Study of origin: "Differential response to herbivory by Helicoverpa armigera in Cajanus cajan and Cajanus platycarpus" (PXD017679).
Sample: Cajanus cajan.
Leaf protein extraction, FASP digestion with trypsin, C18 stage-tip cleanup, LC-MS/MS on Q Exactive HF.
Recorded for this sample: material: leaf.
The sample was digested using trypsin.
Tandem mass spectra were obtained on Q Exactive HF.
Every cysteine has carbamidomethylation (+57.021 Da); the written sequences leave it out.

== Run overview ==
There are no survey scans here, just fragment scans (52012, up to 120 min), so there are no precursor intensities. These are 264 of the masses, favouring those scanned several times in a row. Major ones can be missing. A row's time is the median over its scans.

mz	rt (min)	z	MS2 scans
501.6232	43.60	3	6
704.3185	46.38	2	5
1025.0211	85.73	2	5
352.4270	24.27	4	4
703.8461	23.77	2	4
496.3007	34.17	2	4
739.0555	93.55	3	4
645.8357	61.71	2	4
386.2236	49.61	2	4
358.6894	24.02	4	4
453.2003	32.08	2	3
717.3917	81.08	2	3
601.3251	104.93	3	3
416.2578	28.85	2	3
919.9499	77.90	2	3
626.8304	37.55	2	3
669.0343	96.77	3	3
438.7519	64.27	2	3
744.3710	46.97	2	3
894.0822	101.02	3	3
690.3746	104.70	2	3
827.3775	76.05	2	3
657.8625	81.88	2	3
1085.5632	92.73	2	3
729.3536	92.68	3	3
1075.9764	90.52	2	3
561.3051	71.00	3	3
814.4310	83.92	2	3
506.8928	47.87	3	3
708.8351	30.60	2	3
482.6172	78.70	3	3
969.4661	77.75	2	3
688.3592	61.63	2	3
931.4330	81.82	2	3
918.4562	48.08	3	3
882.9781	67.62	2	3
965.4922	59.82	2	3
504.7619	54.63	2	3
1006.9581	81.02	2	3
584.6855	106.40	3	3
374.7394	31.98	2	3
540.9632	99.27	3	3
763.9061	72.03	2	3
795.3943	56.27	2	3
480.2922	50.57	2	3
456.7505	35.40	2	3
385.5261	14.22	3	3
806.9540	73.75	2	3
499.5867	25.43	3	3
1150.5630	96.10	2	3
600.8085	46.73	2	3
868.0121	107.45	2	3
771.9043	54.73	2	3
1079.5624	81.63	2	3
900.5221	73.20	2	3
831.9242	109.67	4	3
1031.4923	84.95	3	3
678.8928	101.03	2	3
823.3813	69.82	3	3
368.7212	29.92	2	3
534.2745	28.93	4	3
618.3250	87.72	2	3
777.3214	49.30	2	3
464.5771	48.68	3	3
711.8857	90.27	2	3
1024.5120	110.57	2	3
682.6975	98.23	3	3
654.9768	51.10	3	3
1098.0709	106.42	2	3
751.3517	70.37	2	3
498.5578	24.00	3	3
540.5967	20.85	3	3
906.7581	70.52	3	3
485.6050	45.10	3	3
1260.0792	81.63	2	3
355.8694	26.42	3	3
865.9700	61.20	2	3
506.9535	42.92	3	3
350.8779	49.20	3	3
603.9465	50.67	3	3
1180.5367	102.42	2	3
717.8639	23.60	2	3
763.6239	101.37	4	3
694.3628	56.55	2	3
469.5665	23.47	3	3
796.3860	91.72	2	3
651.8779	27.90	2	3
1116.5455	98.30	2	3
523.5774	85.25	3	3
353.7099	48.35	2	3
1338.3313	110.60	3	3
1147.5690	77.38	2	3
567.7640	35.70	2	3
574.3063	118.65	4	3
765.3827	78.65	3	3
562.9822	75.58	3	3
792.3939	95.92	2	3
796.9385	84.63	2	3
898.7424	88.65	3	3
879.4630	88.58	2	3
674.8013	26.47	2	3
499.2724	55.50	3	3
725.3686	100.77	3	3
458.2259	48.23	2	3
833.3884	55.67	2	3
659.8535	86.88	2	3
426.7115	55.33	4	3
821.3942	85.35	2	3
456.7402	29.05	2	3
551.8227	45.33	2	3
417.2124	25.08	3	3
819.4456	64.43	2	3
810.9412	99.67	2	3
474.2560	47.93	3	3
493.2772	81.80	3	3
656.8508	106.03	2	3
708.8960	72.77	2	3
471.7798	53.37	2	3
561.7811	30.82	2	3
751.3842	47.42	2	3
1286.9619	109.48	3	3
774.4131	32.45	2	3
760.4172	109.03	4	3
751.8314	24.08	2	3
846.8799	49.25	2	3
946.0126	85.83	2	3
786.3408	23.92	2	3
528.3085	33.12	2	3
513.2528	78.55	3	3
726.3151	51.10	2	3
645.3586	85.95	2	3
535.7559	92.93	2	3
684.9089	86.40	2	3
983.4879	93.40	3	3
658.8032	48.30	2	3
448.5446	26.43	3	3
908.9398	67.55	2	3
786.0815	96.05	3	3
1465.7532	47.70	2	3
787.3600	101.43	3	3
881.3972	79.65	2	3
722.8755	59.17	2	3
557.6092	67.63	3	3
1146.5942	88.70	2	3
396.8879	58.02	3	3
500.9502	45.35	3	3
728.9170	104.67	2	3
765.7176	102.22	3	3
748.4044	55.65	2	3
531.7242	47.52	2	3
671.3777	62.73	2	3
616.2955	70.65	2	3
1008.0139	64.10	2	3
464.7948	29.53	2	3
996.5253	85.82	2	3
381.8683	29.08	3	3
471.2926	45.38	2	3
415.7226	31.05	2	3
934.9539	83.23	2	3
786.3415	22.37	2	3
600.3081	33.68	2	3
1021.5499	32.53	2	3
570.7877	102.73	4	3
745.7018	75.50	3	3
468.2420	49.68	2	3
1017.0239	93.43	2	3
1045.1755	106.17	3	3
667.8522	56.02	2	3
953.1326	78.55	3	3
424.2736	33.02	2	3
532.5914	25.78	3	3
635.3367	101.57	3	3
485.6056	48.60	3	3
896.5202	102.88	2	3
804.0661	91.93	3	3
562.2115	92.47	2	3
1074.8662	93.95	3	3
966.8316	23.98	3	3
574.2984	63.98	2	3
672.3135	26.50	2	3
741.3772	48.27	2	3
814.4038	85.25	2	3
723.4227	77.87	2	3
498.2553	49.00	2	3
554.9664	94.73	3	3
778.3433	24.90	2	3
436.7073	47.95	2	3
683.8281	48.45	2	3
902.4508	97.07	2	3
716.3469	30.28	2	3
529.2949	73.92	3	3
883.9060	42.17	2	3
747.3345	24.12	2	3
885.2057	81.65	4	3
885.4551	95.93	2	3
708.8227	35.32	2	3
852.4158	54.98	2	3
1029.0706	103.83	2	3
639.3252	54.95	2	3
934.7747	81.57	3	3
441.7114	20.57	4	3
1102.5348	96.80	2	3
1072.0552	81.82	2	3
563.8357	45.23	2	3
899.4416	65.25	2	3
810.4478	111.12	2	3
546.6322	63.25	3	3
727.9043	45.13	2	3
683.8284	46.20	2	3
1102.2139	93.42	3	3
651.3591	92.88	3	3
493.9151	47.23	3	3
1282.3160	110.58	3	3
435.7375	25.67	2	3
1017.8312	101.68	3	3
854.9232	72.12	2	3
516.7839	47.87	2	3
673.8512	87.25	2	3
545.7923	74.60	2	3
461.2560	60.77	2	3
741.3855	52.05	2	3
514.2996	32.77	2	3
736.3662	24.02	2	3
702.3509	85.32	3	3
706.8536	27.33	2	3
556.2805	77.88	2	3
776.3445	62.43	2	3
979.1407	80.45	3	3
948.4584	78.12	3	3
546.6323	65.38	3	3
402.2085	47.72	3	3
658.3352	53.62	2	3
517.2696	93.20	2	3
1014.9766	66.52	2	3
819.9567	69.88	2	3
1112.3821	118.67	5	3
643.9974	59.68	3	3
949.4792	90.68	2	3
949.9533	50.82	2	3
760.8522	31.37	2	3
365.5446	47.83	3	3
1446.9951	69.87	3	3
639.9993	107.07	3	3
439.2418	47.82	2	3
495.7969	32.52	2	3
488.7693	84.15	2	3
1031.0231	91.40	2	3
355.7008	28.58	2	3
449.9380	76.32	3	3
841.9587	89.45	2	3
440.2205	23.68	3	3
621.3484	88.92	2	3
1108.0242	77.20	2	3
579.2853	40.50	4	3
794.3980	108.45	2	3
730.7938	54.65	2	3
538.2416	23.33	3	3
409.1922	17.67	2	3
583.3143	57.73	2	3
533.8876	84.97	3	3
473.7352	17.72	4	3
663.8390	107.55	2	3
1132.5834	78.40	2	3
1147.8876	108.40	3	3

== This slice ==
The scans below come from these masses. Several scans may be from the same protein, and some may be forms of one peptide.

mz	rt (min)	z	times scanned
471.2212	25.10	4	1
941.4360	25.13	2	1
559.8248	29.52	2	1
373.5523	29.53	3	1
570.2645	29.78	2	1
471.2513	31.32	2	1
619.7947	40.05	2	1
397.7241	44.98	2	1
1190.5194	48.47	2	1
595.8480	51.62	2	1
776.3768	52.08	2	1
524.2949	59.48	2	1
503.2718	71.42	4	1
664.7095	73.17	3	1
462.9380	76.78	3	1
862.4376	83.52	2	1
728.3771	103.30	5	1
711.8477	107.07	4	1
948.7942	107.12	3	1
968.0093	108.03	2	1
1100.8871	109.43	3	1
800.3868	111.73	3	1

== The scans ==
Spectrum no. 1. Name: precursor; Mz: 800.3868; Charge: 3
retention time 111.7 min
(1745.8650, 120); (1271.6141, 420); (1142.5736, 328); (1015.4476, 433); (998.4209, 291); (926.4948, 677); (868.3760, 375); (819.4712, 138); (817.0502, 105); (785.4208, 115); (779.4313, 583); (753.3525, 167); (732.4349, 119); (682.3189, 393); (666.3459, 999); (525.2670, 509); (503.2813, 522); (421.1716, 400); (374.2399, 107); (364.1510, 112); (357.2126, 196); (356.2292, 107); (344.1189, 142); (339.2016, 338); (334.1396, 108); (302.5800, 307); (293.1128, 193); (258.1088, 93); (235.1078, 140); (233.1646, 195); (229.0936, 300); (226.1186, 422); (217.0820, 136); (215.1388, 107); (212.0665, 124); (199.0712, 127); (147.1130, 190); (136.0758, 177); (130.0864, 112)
Peak labels:
147.1130: y1
374.2399: y3
503.2813: y4
666.3459: y5
779.4313: y6
926.4948: y7
1142.5736: y9
1271.6141: y10
229.0936: b2
344.1189: b3
682.3189: b6
753.3525: b7
868.3760: b8
1015.4476: b9
130.0864: y1-17
356.2292: y3-18
357.2126: y3-17
212.0665: b2-17
998.4209: b9-17
199.0712: int(ES-18)
217.0820: int(ES)
226.1186: int(PQ)
258.1088: int(EQ)
293.1128: int(YE)
334.1396: int(ADF)
339.2016: int(PQL)
364.1510: int(SEF)
421.1716: int(YEQ)
525.2670: int(PQLAD)
136.0758: Imm-Y
Possible sequences:
#1 NNDPQLADFIESEFLYEQVK | 99%

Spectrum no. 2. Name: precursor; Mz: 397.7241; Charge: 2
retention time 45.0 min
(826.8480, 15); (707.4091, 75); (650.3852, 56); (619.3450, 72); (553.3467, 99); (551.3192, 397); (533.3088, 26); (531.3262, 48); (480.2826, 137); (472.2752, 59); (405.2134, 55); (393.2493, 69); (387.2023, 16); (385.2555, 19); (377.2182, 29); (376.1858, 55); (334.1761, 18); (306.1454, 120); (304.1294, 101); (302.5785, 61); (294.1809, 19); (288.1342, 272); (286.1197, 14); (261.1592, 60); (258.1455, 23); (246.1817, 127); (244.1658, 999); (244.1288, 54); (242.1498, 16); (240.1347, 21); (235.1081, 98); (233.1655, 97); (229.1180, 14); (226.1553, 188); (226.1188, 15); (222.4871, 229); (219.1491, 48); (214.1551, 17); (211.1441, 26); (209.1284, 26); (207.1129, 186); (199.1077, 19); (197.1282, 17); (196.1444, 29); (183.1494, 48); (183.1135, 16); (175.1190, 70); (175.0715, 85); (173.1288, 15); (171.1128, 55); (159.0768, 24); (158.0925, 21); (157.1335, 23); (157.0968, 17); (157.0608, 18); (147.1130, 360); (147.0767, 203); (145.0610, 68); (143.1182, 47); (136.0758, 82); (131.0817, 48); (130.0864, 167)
Peak labels:
147.1130: y1
246.1817: y2
393.2493: y3
480.2826: y4
551.3192: y5
650.3852: y6
707.4091: y7
145.0610: b2
244.1288: b3
130.0864: y1-17
533.3088: y5-18
226.1188: b3-18
240.1347: int(VAS-18)
258.1455: int(VAS)
288.1342: int(ASF-18)
306.1454: int(ASF)
334.1761: int(SFV)
405.2134: int(VASF)
Possible sequences:
#1 SGVASFVK | 99%

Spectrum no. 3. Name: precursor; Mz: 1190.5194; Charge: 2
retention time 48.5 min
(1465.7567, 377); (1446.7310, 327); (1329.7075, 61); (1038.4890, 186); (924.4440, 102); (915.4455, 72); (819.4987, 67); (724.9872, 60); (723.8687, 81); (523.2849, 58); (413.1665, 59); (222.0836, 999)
Peak labels:
924.4440: y10
1038.4890: y11
1446.7310: y15
723.8687: y15^2
413.1665: b4
523.2849: int(PPTLN)
Possible sequences:
#1 [Acetyl]-SGPECCSNPPTLNPSGGAGHVDK | 60%

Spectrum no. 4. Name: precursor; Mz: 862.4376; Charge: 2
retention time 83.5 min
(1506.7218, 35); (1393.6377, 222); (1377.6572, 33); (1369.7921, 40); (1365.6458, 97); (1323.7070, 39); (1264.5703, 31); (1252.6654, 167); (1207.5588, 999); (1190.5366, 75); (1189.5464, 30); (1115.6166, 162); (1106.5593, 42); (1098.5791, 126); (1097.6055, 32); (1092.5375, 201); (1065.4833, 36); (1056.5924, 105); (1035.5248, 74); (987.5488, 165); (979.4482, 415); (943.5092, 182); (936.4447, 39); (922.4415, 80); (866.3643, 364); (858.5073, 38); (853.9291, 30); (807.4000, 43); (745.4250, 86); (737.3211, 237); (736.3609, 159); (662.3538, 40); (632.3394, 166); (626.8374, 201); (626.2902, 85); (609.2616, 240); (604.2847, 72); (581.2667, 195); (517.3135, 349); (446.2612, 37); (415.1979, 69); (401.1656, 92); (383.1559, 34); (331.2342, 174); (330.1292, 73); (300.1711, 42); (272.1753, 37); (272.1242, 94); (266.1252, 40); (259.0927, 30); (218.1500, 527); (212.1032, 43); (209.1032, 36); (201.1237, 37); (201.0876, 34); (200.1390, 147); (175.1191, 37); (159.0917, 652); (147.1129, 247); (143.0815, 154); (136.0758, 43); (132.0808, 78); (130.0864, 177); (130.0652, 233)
Peak labels:
147.1129: y1
218.1500: y2
331.2342: y3
517.3135: y4
632.3394: y5
745.4250: y6
858.5073: y7
987.5488: y8
1115.6166: y9
1252.6654: y10
626.8374: y10^2
1323.7070: y11
662.3538: y11^2
143.0815: b2
272.1242: b3
401.1656: b4
609.2616: b6
737.3211: b7
866.3643: b8
979.4482: b9
1092.5375: b10
1207.5588: b11
604.2847: b11^2
1393.6377: b12
1506.7218: b13
130.0864: y1-17
201.1237: y2-17
1097.6055: y9-18
1098.5791: y9-17
383.1559: b4-18
1189.5464: b11-18
1190.5366: b11-17
581.2667: a6
1365.6458: a12
853.9291: parent-17^2
201.0876: int(AE)
209.1032: int(AH)
259.0927: int(EE)
266.1252: int(HQ)
272.1753: int(WL-28)
300.1711: int(WL)
330.1292: int(AEE)
415.1979: int(LDW)
159.0917: Imm-W
Possible sequences:
#1 AAEEAHQELLDWLAK | 99%
Looks chimeric with: AKGVSLLLPSDVVIADK (2+), giving b2 200.1390, y4 446.2612, y9 943.5092, y10 1056.5924, y13 1369.7921

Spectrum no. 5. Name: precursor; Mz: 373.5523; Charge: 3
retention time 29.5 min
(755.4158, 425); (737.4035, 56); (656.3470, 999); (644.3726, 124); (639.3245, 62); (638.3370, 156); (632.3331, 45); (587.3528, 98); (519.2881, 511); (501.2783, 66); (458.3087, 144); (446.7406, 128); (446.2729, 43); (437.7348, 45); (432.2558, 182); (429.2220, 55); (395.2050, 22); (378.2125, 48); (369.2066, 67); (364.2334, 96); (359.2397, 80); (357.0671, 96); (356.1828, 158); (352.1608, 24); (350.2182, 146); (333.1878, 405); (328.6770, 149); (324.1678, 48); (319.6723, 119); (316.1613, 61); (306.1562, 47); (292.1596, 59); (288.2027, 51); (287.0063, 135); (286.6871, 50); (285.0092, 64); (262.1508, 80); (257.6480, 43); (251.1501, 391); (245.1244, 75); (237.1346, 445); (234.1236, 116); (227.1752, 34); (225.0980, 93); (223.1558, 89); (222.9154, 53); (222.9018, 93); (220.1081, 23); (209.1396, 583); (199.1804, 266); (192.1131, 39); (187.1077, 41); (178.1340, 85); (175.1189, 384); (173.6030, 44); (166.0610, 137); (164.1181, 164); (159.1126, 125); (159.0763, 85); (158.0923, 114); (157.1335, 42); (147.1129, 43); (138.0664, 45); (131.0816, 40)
Peak labels:
175.1189: y1
262.1508: y2
333.1878: y3
432.2558: y4
519.2881: y5
656.3470: y6
328.6770: y6^2
755.4158: y7
378.2125: y7^2
446.7406: y8^2
227.1752: b2
364.2334: b3
158.0923: y1-17
245.1244: y2-17
316.1613: y3-17
501.2783: y5-18
638.3370: y6-18
639.3245: y6-17
319.6723: y6-18^2
737.4035: y7-18
369.2066: y7-18^2
437.7348: y8-18^2
199.1804: a2
131.0816: int(AS-28)
159.0763: int(AS)
159.1126: int(SV-28)
187.1077: int(SV)
209.1396: int(HV-28)
223.1558: int(LH-28)
225.0980: int(HS)
237.1346: int(HV)
251.1501: int(LH)
306.1562: int(VHS-18)
324.1678: int(VHS)
350.2182: int(LHV)
395.2050: int(HSVA)
Possible sequences:
#1 LLHVHSVASR | 99%

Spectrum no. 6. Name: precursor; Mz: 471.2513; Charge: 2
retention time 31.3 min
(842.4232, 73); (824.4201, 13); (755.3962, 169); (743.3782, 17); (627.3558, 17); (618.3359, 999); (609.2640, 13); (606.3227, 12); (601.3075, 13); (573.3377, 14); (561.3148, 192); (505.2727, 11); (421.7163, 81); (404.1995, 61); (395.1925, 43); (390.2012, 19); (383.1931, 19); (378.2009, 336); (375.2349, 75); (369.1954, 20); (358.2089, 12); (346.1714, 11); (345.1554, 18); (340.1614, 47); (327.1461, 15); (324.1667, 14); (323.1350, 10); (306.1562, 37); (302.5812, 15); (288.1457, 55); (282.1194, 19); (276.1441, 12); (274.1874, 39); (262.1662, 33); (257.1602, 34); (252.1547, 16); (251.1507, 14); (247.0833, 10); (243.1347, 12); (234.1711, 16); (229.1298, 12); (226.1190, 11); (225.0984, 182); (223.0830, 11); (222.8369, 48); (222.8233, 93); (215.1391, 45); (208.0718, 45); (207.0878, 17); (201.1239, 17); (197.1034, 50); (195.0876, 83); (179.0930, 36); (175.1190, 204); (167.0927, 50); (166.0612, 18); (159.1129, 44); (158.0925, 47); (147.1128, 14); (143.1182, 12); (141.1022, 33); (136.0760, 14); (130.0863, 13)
Peak labels:
175.1190: y1
274.1874: y2
375.2349: y3
561.3148: y4
618.3359: y5
755.3962: y6
378.2009: y6^2
842.4232: y7
421.7163: y7^2
324.1667: b3
158.0925: y1-17
257.1602: y2-17
358.2089: y3-17
601.3075: y5-17
369.1954: y6-18^2
824.4201: y7-18
306.1562: b3-18
159.1129: a2
167.0927: int(HG-28)
195.0876: int(HG)
197.1034: int(SH-28)
201.1239: int(TV)
207.0878: int(SH-18)
225.0984: int(SH)
282.1194: int(SHG)
327.1461: int(GWT-18)
345.1554: int(GWT)
Possible sequences:
#1 VSHGWTVR | 99%

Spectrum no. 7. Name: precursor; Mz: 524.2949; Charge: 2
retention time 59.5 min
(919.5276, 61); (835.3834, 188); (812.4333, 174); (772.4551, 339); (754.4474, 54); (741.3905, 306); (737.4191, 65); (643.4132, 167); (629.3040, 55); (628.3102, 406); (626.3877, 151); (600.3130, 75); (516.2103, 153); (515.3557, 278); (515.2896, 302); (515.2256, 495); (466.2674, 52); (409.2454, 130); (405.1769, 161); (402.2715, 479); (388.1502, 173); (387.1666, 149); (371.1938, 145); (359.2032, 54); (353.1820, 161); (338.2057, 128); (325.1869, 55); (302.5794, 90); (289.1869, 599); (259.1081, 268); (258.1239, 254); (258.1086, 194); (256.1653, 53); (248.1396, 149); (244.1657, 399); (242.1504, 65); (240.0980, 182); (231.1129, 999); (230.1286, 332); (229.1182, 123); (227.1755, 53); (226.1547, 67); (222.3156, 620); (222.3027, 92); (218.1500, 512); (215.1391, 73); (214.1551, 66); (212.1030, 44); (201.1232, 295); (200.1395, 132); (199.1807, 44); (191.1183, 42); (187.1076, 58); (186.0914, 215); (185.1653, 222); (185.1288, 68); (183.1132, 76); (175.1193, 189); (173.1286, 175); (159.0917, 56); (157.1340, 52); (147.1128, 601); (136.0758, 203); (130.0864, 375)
Peak labels:
147.1128: y1
218.1500: y2
289.1869: y3
402.2715: y4
515.3557: y5
643.4132: y6
772.4551: y7
919.5276: y8
405.1769: b3
130.0864: y1-17
200.1395: y2-18
201.1232: y2-17
626.3877: y6-17
754.4474: y7-18
258.1239: b2-18
259.1081: b2-17
387.1666: b3-18
388.1502: b3-17
515.2256: b4-18
516.2103: b4-17
628.3102: b5-18
741.3905: b6-18
812.4333: b7-18
248.1396: a2
515.2896: parent-18^2
157.1340: int(LA-28)
185.1288: int(LA)
199.1807: int(IL-28)
214.1551: int(QI-28)
227.1755: int(IL)
240.0980: int(EQ-18)
242.1504: int(QI)
256.1653: int(LAA)
258.1086: int(EQ)
353.1820: int(EQI-18)
371.1938: int(EQI)
Possible sequences:
#1 QFEQILAAK | 99%

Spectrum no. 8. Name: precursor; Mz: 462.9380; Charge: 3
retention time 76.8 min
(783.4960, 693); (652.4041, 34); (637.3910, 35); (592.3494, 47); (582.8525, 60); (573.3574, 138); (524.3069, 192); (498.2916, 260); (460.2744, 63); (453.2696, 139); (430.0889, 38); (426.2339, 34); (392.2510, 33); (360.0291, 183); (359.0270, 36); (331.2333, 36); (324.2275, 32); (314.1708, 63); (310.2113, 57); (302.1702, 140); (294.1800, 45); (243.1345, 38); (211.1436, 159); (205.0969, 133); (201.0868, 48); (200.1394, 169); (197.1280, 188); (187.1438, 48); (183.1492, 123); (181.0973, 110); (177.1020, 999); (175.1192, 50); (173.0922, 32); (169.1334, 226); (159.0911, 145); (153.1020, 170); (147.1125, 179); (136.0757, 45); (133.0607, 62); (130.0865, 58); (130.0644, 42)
Peak labels:
147.1125: y1
331.2333: y3
460.2744: y4
573.3574: y5
783.4960: y7
392.2510: y7^2
205.0969: b2
130.0865: y1-17
582.8525: y11-18^2
177.1020: a2
173.0922: int(EA-28)
183.1492: int(PI-28)
200.1394: int(AK)
201.0868: int(EA)
211.1436: int(PI)
243.1345: int(IE)
314.1708: int(IEA)
324.2275: int(PII)
453.2696: int(PIIE)
524.3069: int(PIIEA)
637.3910: int(PIIEAL)
Possible sequences:
#1 GFEAAKPIIEALK | 95%

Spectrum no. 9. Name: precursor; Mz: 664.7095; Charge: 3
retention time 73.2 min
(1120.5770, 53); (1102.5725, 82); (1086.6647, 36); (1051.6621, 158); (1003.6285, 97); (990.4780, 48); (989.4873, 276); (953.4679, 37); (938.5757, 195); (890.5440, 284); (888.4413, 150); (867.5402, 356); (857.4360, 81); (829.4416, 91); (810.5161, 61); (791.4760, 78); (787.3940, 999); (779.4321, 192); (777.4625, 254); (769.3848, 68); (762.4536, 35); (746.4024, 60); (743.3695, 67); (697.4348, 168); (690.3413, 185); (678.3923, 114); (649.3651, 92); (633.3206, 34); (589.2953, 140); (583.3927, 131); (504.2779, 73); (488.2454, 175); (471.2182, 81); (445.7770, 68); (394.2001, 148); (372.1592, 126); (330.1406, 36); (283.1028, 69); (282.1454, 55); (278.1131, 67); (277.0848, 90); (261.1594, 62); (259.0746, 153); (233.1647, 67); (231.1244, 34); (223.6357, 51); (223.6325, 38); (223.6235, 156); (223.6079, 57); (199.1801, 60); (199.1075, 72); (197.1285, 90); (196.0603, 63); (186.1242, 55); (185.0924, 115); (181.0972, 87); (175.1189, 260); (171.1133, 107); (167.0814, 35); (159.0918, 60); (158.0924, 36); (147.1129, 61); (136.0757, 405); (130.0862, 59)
Peak labels:
175.1189: y1
488.2454: y4
589.2953: y5
690.3413: y6
787.3940: y7
394.2001: y7^2
888.4413: y8
989.4873: y9
1102.5725: y10
678.3923: b6
777.4625: b7
890.5440: b8
445.7770: b8^2
1003.6285: b9
158.0924: y1-17
471.2182: y4-17
769.3848: y7-18
1086.6647: b10-18
171.1133: int(GI)
181.0972: int(TP-18)
199.1075: int(TP)
Possible sequences:
#1 KHGIELVLLTTPTTPTDR | 99%

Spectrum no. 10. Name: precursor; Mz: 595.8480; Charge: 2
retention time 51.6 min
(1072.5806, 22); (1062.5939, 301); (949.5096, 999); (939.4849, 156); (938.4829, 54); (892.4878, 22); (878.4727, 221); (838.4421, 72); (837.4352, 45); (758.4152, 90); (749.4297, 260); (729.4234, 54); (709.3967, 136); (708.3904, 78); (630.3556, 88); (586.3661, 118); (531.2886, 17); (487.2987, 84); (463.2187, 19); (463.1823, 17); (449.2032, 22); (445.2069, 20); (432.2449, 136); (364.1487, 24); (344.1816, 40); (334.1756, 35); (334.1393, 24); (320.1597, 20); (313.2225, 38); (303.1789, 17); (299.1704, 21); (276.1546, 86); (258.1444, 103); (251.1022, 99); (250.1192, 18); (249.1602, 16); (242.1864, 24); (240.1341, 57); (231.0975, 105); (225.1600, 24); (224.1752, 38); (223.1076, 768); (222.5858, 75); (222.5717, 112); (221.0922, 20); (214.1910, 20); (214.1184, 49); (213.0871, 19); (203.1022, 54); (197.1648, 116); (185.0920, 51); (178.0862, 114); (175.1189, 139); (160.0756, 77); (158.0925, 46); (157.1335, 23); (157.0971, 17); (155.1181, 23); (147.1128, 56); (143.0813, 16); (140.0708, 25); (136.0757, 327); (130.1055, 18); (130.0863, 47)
Peak labels:
175.1189: y1
487.2987: y4
586.3661: y5
749.4297: y6
878.4727: y7
949.5096: y8
1062.5939: y9
242.1864: b2
313.2225: b3
158.0925: y1-17
224.1752: b2-18
225.1600: b2-17
758.4152: b7-17
214.1910: a2
299.1704: int(VAQ)
334.1756: int(YVA)
364.1487: int(AEY)
463.2187: int(AEYV)
136.0757: Imm-Y
Possible sequences:
#1 KIAEYVAQLR | 99%

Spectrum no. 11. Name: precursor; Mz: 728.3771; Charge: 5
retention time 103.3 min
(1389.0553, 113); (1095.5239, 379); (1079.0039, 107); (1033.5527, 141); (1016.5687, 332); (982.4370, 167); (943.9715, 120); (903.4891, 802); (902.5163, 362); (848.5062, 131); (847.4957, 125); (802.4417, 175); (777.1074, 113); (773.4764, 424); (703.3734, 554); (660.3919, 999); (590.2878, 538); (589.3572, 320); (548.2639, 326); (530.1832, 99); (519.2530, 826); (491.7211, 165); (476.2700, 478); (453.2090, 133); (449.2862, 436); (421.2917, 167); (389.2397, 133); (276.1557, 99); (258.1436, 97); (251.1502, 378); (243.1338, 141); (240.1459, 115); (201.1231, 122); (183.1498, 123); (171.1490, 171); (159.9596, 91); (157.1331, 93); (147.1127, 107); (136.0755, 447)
Peak labels:
147.1127: y1
276.1557: y2
389.2397: y3
476.2700: y4
589.3572: y5
660.3919: y6
773.4764: y7
902.5163: y8
1033.5527: y9
449.2862: b4
847.4957: b8
943.9715: b17^2
258.1436: y2-18
171.1490: a2
421.2917: a4
201.1231: int(LS)
243.1338: int(EL)
251.1502: int(LH)
136.0755: Imm-Y
848.5062: b8 M+1
Possible sequences:
#1 VVLHPITSPPSEFEHSEKGDALYAMELALSLEK | 90%

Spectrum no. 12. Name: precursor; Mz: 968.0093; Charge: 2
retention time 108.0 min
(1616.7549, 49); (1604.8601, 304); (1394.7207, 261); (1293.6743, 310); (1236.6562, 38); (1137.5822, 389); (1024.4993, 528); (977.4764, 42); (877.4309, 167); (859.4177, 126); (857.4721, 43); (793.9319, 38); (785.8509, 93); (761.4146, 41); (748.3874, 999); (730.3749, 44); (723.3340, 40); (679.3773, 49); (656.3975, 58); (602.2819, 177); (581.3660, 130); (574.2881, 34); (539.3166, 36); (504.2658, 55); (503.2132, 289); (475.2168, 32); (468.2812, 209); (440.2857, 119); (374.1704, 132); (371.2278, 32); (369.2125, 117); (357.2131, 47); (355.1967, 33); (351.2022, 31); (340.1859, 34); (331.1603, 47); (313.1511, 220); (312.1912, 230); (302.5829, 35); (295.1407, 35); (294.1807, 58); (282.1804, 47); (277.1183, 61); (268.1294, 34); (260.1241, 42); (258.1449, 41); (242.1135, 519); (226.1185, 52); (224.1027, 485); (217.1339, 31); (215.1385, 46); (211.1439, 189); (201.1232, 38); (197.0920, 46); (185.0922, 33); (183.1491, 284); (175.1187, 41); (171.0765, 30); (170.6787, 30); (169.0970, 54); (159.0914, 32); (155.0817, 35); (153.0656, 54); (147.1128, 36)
Peak labels:
147.1128: y1
504.2658: y4
748.3874: y6
877.4309: y7
1024.4993: y8
1137.5822: y9
1236.6562: y10
1293.6743: y11
1394.7207: y12
1604.8601: y14
260.1241: b3
331.1603: b4
357.2131: y3-18
730.3749: y6-18
859.4177: y7-18
793.9319: y14-18^2
242.1135: b3-18
313.1511: b4-18
169.0970: int(AP)
183.1491: int(PL-28)
211.1439: int(PL)
215.1385: int(LT)
258.1449: int(TGV)
277.1183: int(FE)
282.1804: int(APL)
294.1807: int(PLT-18)
312.1912: int(PLT)
369.2125: int(PLTG)
371.2278: int(LTGV)
374.1704: int(FEP)
468.2812: int(PLTGV)
503.2132: int(EPFE)
581.3660: int(PLTGVI)
602.2819: int(PFEEV)
Possible sequences:
#1 ASTAPLTGVIFEPFEEVK | 99%

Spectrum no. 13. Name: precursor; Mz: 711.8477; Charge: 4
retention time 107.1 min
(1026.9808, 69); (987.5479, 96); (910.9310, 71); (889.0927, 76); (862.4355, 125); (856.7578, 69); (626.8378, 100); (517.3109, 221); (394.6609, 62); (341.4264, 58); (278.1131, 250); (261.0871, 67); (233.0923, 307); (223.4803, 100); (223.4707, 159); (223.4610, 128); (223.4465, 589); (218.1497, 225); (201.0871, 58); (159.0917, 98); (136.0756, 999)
Against scan 4, this peptide measures about 1120.50 Da heavier. Recurring here: scan 4's y2, y4, y8 and y10^2.
Peak labels:
218.1497: y2
517.3109: y4
987.5479: y8
626.8378: y10^2
862.4355: y15^2
278.1131: b2
261.0871: b2-17
201.0871: int(AE)
136.0756: Imm-Y
159.0917: Imm-W
Possible sequences:
#1 YNTEDAEAVKAAEEAHQELLDWLAK | 90%

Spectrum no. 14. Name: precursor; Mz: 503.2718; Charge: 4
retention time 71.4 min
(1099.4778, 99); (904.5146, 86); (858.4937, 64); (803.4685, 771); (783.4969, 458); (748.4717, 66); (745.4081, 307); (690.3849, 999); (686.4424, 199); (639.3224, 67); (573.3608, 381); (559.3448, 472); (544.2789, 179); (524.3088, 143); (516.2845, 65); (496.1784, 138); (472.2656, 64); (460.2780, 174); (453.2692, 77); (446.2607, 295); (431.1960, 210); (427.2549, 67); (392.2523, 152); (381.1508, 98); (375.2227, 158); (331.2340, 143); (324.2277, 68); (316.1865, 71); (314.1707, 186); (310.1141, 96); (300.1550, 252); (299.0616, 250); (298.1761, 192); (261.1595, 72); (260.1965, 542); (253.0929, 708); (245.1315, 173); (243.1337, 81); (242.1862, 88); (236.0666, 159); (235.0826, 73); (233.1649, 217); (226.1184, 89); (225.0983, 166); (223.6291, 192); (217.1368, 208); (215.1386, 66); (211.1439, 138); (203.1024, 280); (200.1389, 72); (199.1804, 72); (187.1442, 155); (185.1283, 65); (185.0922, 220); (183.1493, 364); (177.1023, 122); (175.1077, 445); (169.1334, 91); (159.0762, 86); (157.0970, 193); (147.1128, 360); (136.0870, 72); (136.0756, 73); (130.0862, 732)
Compared with scan 8, the neutral mass is about 623.27 Da heavier. Shared peaks include scan 8's y1, y3, y4, y5, y7 and y7^2.
Peak labels:
147.1128: y1
260.1965: y2
331.2340: y3
460.2780: y4
573.3608: y5
686.4424: y6
783.4969: y7
392.2523: y7^2
253.0929: b2
310.1141: b3
381.1508: b4
496.1784: b5
1099.4778: b11
130.0862: y1-17
242.1862: y2-18
235.0826: b2-18
225.0983: a2
314.1707: int(IEA)
324.2277: int(PII)
427.2549: int(IIEA)
453.2692: int(PIIE)
524.3088: int(PIIEA)
Possible sequences:
#1 DHGADKGFEAAKPIIEALK | 99%

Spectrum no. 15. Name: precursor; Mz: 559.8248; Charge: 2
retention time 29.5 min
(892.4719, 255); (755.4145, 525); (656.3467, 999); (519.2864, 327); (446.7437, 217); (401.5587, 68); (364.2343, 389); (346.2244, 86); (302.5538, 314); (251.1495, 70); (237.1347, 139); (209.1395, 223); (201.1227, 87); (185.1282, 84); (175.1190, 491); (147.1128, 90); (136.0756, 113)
Same neutral mass as scan 5, at another charge and at about the same time. The peaks in common include scan 5's b3, y1, y5, y6, y7 and y8^2.
Peak labels:
175.1190: y1
519.2864: y5
656.3467: y6
755.4145: y7
892.4719: y8
446.7437: y8^2
364.2343: b3
346.2244: b3-18
209.1395: int(HV-28)
237.1347: int(HV)
251.1495: int(LH)
Possible sequences:
#1 LLHVHSVASR | 99%

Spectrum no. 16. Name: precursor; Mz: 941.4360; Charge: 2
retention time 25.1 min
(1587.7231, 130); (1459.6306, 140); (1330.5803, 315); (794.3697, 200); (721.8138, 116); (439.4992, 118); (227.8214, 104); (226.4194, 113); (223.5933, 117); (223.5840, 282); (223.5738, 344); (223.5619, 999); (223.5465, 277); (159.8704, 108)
Peak labels:
1330.5803: y11
1459.6306: y12
1587.7231: y13
794.3697: y13^2
721.8138: y12-17^2
Possible sequences:
#1 FFKESSEEEREHAEK | 60%

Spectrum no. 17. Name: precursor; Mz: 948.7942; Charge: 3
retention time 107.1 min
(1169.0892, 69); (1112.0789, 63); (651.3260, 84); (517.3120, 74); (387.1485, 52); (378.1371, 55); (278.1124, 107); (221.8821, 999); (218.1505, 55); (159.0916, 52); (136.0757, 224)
The same neutral mass as scan 13, in a different charge state and at about the same time. Recurring here: scan 13's b2, y2 and y4.
Peak labels:
218.1505: y2
517.3120: y4
1169.0892: y21^2
278.1124: b2
387.1485: int(DAEA)
136.0757: Imm-Y
159.0916: Imm-W
Possible sequences:
#1 YNTEDAEAVKAAEEAHQELLDWLAK | 60%

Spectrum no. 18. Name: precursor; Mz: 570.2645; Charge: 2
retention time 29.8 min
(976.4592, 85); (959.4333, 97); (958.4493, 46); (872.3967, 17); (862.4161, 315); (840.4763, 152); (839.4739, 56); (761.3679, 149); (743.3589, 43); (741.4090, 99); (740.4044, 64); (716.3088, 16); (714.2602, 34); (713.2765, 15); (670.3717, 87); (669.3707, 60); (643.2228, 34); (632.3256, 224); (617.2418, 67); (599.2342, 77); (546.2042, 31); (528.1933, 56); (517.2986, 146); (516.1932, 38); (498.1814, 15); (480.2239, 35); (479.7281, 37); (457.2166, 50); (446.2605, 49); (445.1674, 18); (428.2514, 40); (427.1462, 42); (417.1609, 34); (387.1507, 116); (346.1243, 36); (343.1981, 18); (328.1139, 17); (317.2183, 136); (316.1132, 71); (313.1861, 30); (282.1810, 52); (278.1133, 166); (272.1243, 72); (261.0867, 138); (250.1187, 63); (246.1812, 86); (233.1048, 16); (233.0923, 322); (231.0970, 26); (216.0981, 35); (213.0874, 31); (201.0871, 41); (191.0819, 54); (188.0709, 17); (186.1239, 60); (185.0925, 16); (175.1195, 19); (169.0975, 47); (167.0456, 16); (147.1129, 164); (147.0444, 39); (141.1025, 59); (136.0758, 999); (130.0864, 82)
Peak labels:
147.1129: y1
246.1812: y2
317.2183: y3
446.2605: y4
517.2986: y5
632.3256: y6
761.3679: y7
862.4161: y8
976.4592: y9
278.1133: b2
130.0864: y1-17
428.2514: y4-18
743.3589: y7-18
958.4493: y9-18
959.4333: y9-17
479.7281: y9-18^2
480.2239: y9-17^2
261.0867: b2-17
250.1187: a2
201.0871: int(AE)
213.0874: int(TE-18)
216.0981: int(NT)
231.0970: int(TE)
272.1243: int(AEA)
316.1132: int(EDA)
328.1139: int(TED-18)
346.1243: int(TED)
387.1507: int(DAEA)
417.1609: int(TEDA)
136.0758: Imm-Y
Possible sequences:
#1 YNTEDAEAVK | 99%

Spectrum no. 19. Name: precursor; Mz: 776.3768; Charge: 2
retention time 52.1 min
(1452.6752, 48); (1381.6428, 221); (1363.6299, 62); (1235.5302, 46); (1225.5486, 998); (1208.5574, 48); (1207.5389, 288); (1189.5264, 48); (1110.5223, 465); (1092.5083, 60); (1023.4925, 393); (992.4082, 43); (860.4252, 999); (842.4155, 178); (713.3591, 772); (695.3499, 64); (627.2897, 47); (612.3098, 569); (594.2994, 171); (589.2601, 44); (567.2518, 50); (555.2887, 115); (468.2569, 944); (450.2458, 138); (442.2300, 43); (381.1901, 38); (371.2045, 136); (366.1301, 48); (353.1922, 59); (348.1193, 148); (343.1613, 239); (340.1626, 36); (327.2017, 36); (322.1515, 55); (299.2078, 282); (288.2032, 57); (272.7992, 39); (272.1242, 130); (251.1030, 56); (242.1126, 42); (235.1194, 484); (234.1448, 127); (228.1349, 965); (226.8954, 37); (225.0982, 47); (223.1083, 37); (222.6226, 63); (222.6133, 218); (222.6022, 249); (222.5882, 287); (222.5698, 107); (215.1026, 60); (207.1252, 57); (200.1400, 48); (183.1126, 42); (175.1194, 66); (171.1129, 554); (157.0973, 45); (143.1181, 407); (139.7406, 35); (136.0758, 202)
Peak labels:
234.1448: y2
371.2045: y3
468.2569: y4
555.2887: y5
612.3098: y6
713.3591: y7
860.4252: y8
1023.4925: y9
1110.5223: y10
1225.5486: y11
1381.6428: y13
1452.6752: y14
171.1129: b2
228.1349: b3
327.2017: b4
442.2300: b5
353.1922: y3-18
450.2458: y4-18
594.2994: y6-18
695.3499: y7-18
842.4155: y8-18
1092.5083: y10-18
1207.5389: y11-18
1363.6299: y13-18
143.1181: a2
200.1400: a3
299.2078: a4
157.0973: int(GV)
207.1252: int(PH-28)
215.1026: int(VD)
223.1083: int(SY-28)
225.0982: int(HS)
235.1194: int(PH)
242.1126: int(GSP)
251.1030: int(SY)
272.1242: int(GVD)
322.1515: int(SPH)
343.1613: int(AGVD)
348.1193: int(DSY-18)
366.1301: int(DSY)
136.0758: Imm-Y
Possible sequences:
#1 VAGVDSYFTGSPHSK | 99%

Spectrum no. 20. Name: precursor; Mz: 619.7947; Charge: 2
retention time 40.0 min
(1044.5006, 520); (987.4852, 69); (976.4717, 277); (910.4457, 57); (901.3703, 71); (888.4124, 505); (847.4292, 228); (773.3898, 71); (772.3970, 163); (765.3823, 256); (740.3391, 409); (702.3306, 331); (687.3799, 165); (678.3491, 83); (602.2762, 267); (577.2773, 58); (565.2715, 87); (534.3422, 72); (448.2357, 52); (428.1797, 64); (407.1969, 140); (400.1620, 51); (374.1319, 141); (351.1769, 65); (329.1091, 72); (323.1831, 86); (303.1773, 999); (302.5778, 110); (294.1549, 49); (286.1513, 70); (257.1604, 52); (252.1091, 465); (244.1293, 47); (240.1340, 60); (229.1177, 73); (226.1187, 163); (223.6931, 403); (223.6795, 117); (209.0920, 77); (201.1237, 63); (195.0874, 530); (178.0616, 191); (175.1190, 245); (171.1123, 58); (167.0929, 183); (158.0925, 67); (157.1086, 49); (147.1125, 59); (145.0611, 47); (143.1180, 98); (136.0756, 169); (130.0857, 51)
Peak labels:
175.1190: y1
303.1773: y2
565.2715: y4
702.3306: y5
888.4124: y6
987.4852: y7
1044.5006: y8
195.0874: b2
252.1091: b3
351.1769: b4
157.1086: y1-18
158.0925: y1-17
286.1513: y2-17
167.0929: a2
323.1831: a4
294.1549: int(HGV)
400.1620: int(HFD)
Possible sequences:
#1 GHGVWHFDQR | 99%

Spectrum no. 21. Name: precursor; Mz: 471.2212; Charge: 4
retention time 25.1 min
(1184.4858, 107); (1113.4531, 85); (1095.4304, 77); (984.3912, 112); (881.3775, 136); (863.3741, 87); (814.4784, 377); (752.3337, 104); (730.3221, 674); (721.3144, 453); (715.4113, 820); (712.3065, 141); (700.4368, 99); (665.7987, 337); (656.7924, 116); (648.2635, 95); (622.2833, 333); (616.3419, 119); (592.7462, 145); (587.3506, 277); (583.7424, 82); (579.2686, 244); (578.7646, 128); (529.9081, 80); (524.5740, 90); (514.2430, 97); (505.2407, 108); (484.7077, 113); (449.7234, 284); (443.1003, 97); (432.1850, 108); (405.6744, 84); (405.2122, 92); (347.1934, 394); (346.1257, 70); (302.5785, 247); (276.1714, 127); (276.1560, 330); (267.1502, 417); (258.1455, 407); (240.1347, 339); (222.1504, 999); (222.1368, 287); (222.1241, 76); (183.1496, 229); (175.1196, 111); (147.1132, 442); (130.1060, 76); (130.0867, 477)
Peak labels:
147.1132: y1
276.1560: y2
347.1934: y3
449.7234: y7^2
514.2430: y8^2
578.7646: y9^2
622.2833: y10^2
665.7987: y11^2
730.3221: y12^2
130.0867: y1-17
258.1455: y2-18
505.2407: y8-18^2
656.7924: y11-18^2
721.3144: y12-18^2
267.1502: a2
276.1714: int(FK)
346.1257: int(SEE)
405.2122: int(FKE)
Possible sequences:
#1 FFKESSEEEREHAEK | 99%

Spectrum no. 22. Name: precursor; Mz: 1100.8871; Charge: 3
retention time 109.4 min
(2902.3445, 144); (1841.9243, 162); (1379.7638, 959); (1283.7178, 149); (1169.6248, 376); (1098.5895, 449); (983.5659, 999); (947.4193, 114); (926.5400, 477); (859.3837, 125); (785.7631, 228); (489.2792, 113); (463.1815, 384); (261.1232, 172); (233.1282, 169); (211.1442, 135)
Peak labels:
489.2792: y5
926.5400: y9
983.5659: y10
1098.5895: y11
1169.6248: y12
1379.7638: y14
1841.9243: y18
947.4193: b9
211.1442: int(PL)
233.1282: int(PY-28)
261.1232: int(PY)
463.1815: int(PYSD)
Possible sequences:
#1 VLDSCGSDIIELGVPYSDPLADGPVIQAAATR isolated at M+1 | 90%

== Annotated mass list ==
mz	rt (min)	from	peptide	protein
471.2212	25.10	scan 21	FFKESSEEEREHAEK	Ferritin (A0A151RU82)
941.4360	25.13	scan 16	FFKESSEEEREHAEK (uncertain)	Ferritin (A0A151RU82), if the peptide is right
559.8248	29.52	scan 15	LLHVHSVASR	Ferritin (A0A151RU82)
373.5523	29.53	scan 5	LLHVHSVASR	Ferritin (A0A151RU82)
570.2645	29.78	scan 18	YNTEDAEAVK	Endo-1,3,1,4-beta-D-glucanase (A0A151STR4)
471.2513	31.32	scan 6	VSHGWTVR	Endo-1,3,1,4-beta-D-glucanase (A0A151STR4)
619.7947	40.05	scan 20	GHGVWHFDQR	Ferritin (A0A151RU82)
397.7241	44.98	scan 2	SGVASFVK	Endo-1,3,1,4-beta-D-glucanase (A0A151STR4)
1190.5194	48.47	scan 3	[Acetyl]-SGPECCSNPPTLNPSGGAGHVDK (uncertain)	Endo-1,3,1,4-beta-D-glucanase (A0A151STR4), if the peptide is right
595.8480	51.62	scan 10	KIAEYVAQLR	Ferritin (A0A151RU82)
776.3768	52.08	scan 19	VAGVDSYFTGSPHSK	Endo-1,3,1,4-beta-D-glucanase (A0A151STR4)
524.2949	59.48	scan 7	QFEQILAAK	Endo-1,3,1,4-beta-D-glucanase (A0A151STR4)
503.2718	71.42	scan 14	DHGADKGFEAAKPIIEALK	Endo-1,3,1,4-beta-D-glucanase (A0A151STR4)
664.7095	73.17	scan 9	KHGIELVLLTTPTTPTDR	Uncharacterized protein (A0A151SJ21)
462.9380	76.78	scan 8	GFEAAKPIIEALK	Endo-1,3,1,4-beta-D-glucanase (A0A151STR4)
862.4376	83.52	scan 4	AAEEAHQELLDWLAK	Endo-1,3,1,4-beta-D-glucanase (A0A151STR4)
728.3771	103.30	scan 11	VVLHPITSPPSEFEHSEKGDALYAMELALSLEK	Ferritin (A0A151RU82)
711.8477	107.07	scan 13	YNTEDAEAVKAAEEAHQELLDWLAK	Endo-1,3,1,4-beta-D-glucanase (A0A151STR4)
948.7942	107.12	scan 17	YNTEDAEAVKAAEEAHQELLDWLAK (uncertain)	Endo-1,3,1,4-beta-D-glucanase (A0A151STR4), if the peptide is right
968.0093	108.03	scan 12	ASTAPLTGVIFEPFEEVK	a variant or close relative of Ferritin (A0A151RU82)
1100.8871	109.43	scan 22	VLDSCGSDIIELGVPYSDPLADGPVIQAAATR isolated at M+1	Uncharacterized protein (A0A151SJ21)
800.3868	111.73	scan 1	NNDPQLADFIESEFLYEQVK	Ferritin (A0A151RU82)

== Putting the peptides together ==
- Scans 1, 5, 10, 11, 12, 15, 20 and 21: 7 peptides of Ferritin (KK1_026167, A0A151RU82) or of its close relatives. Scan 16 may belong here too.
- Scans 2, 4, 6, 7, 8, 13, 14, 18 and 19: 9 peptides of Endo-1,3,1,4-beta-D-glucanase (KK1_004469, A0A151STR4). These scans cover residues 25-39, 96-114, 183-199 and 204-236 of its 239 residues. Scans 3 and 17 may belong here too.
- Scans 9 and 22: 2 peptides of Uncharacterized protein (KK1_000986, A0A151SJ21). These scans cover residues 47-78 and 152-169 of its 273 residues.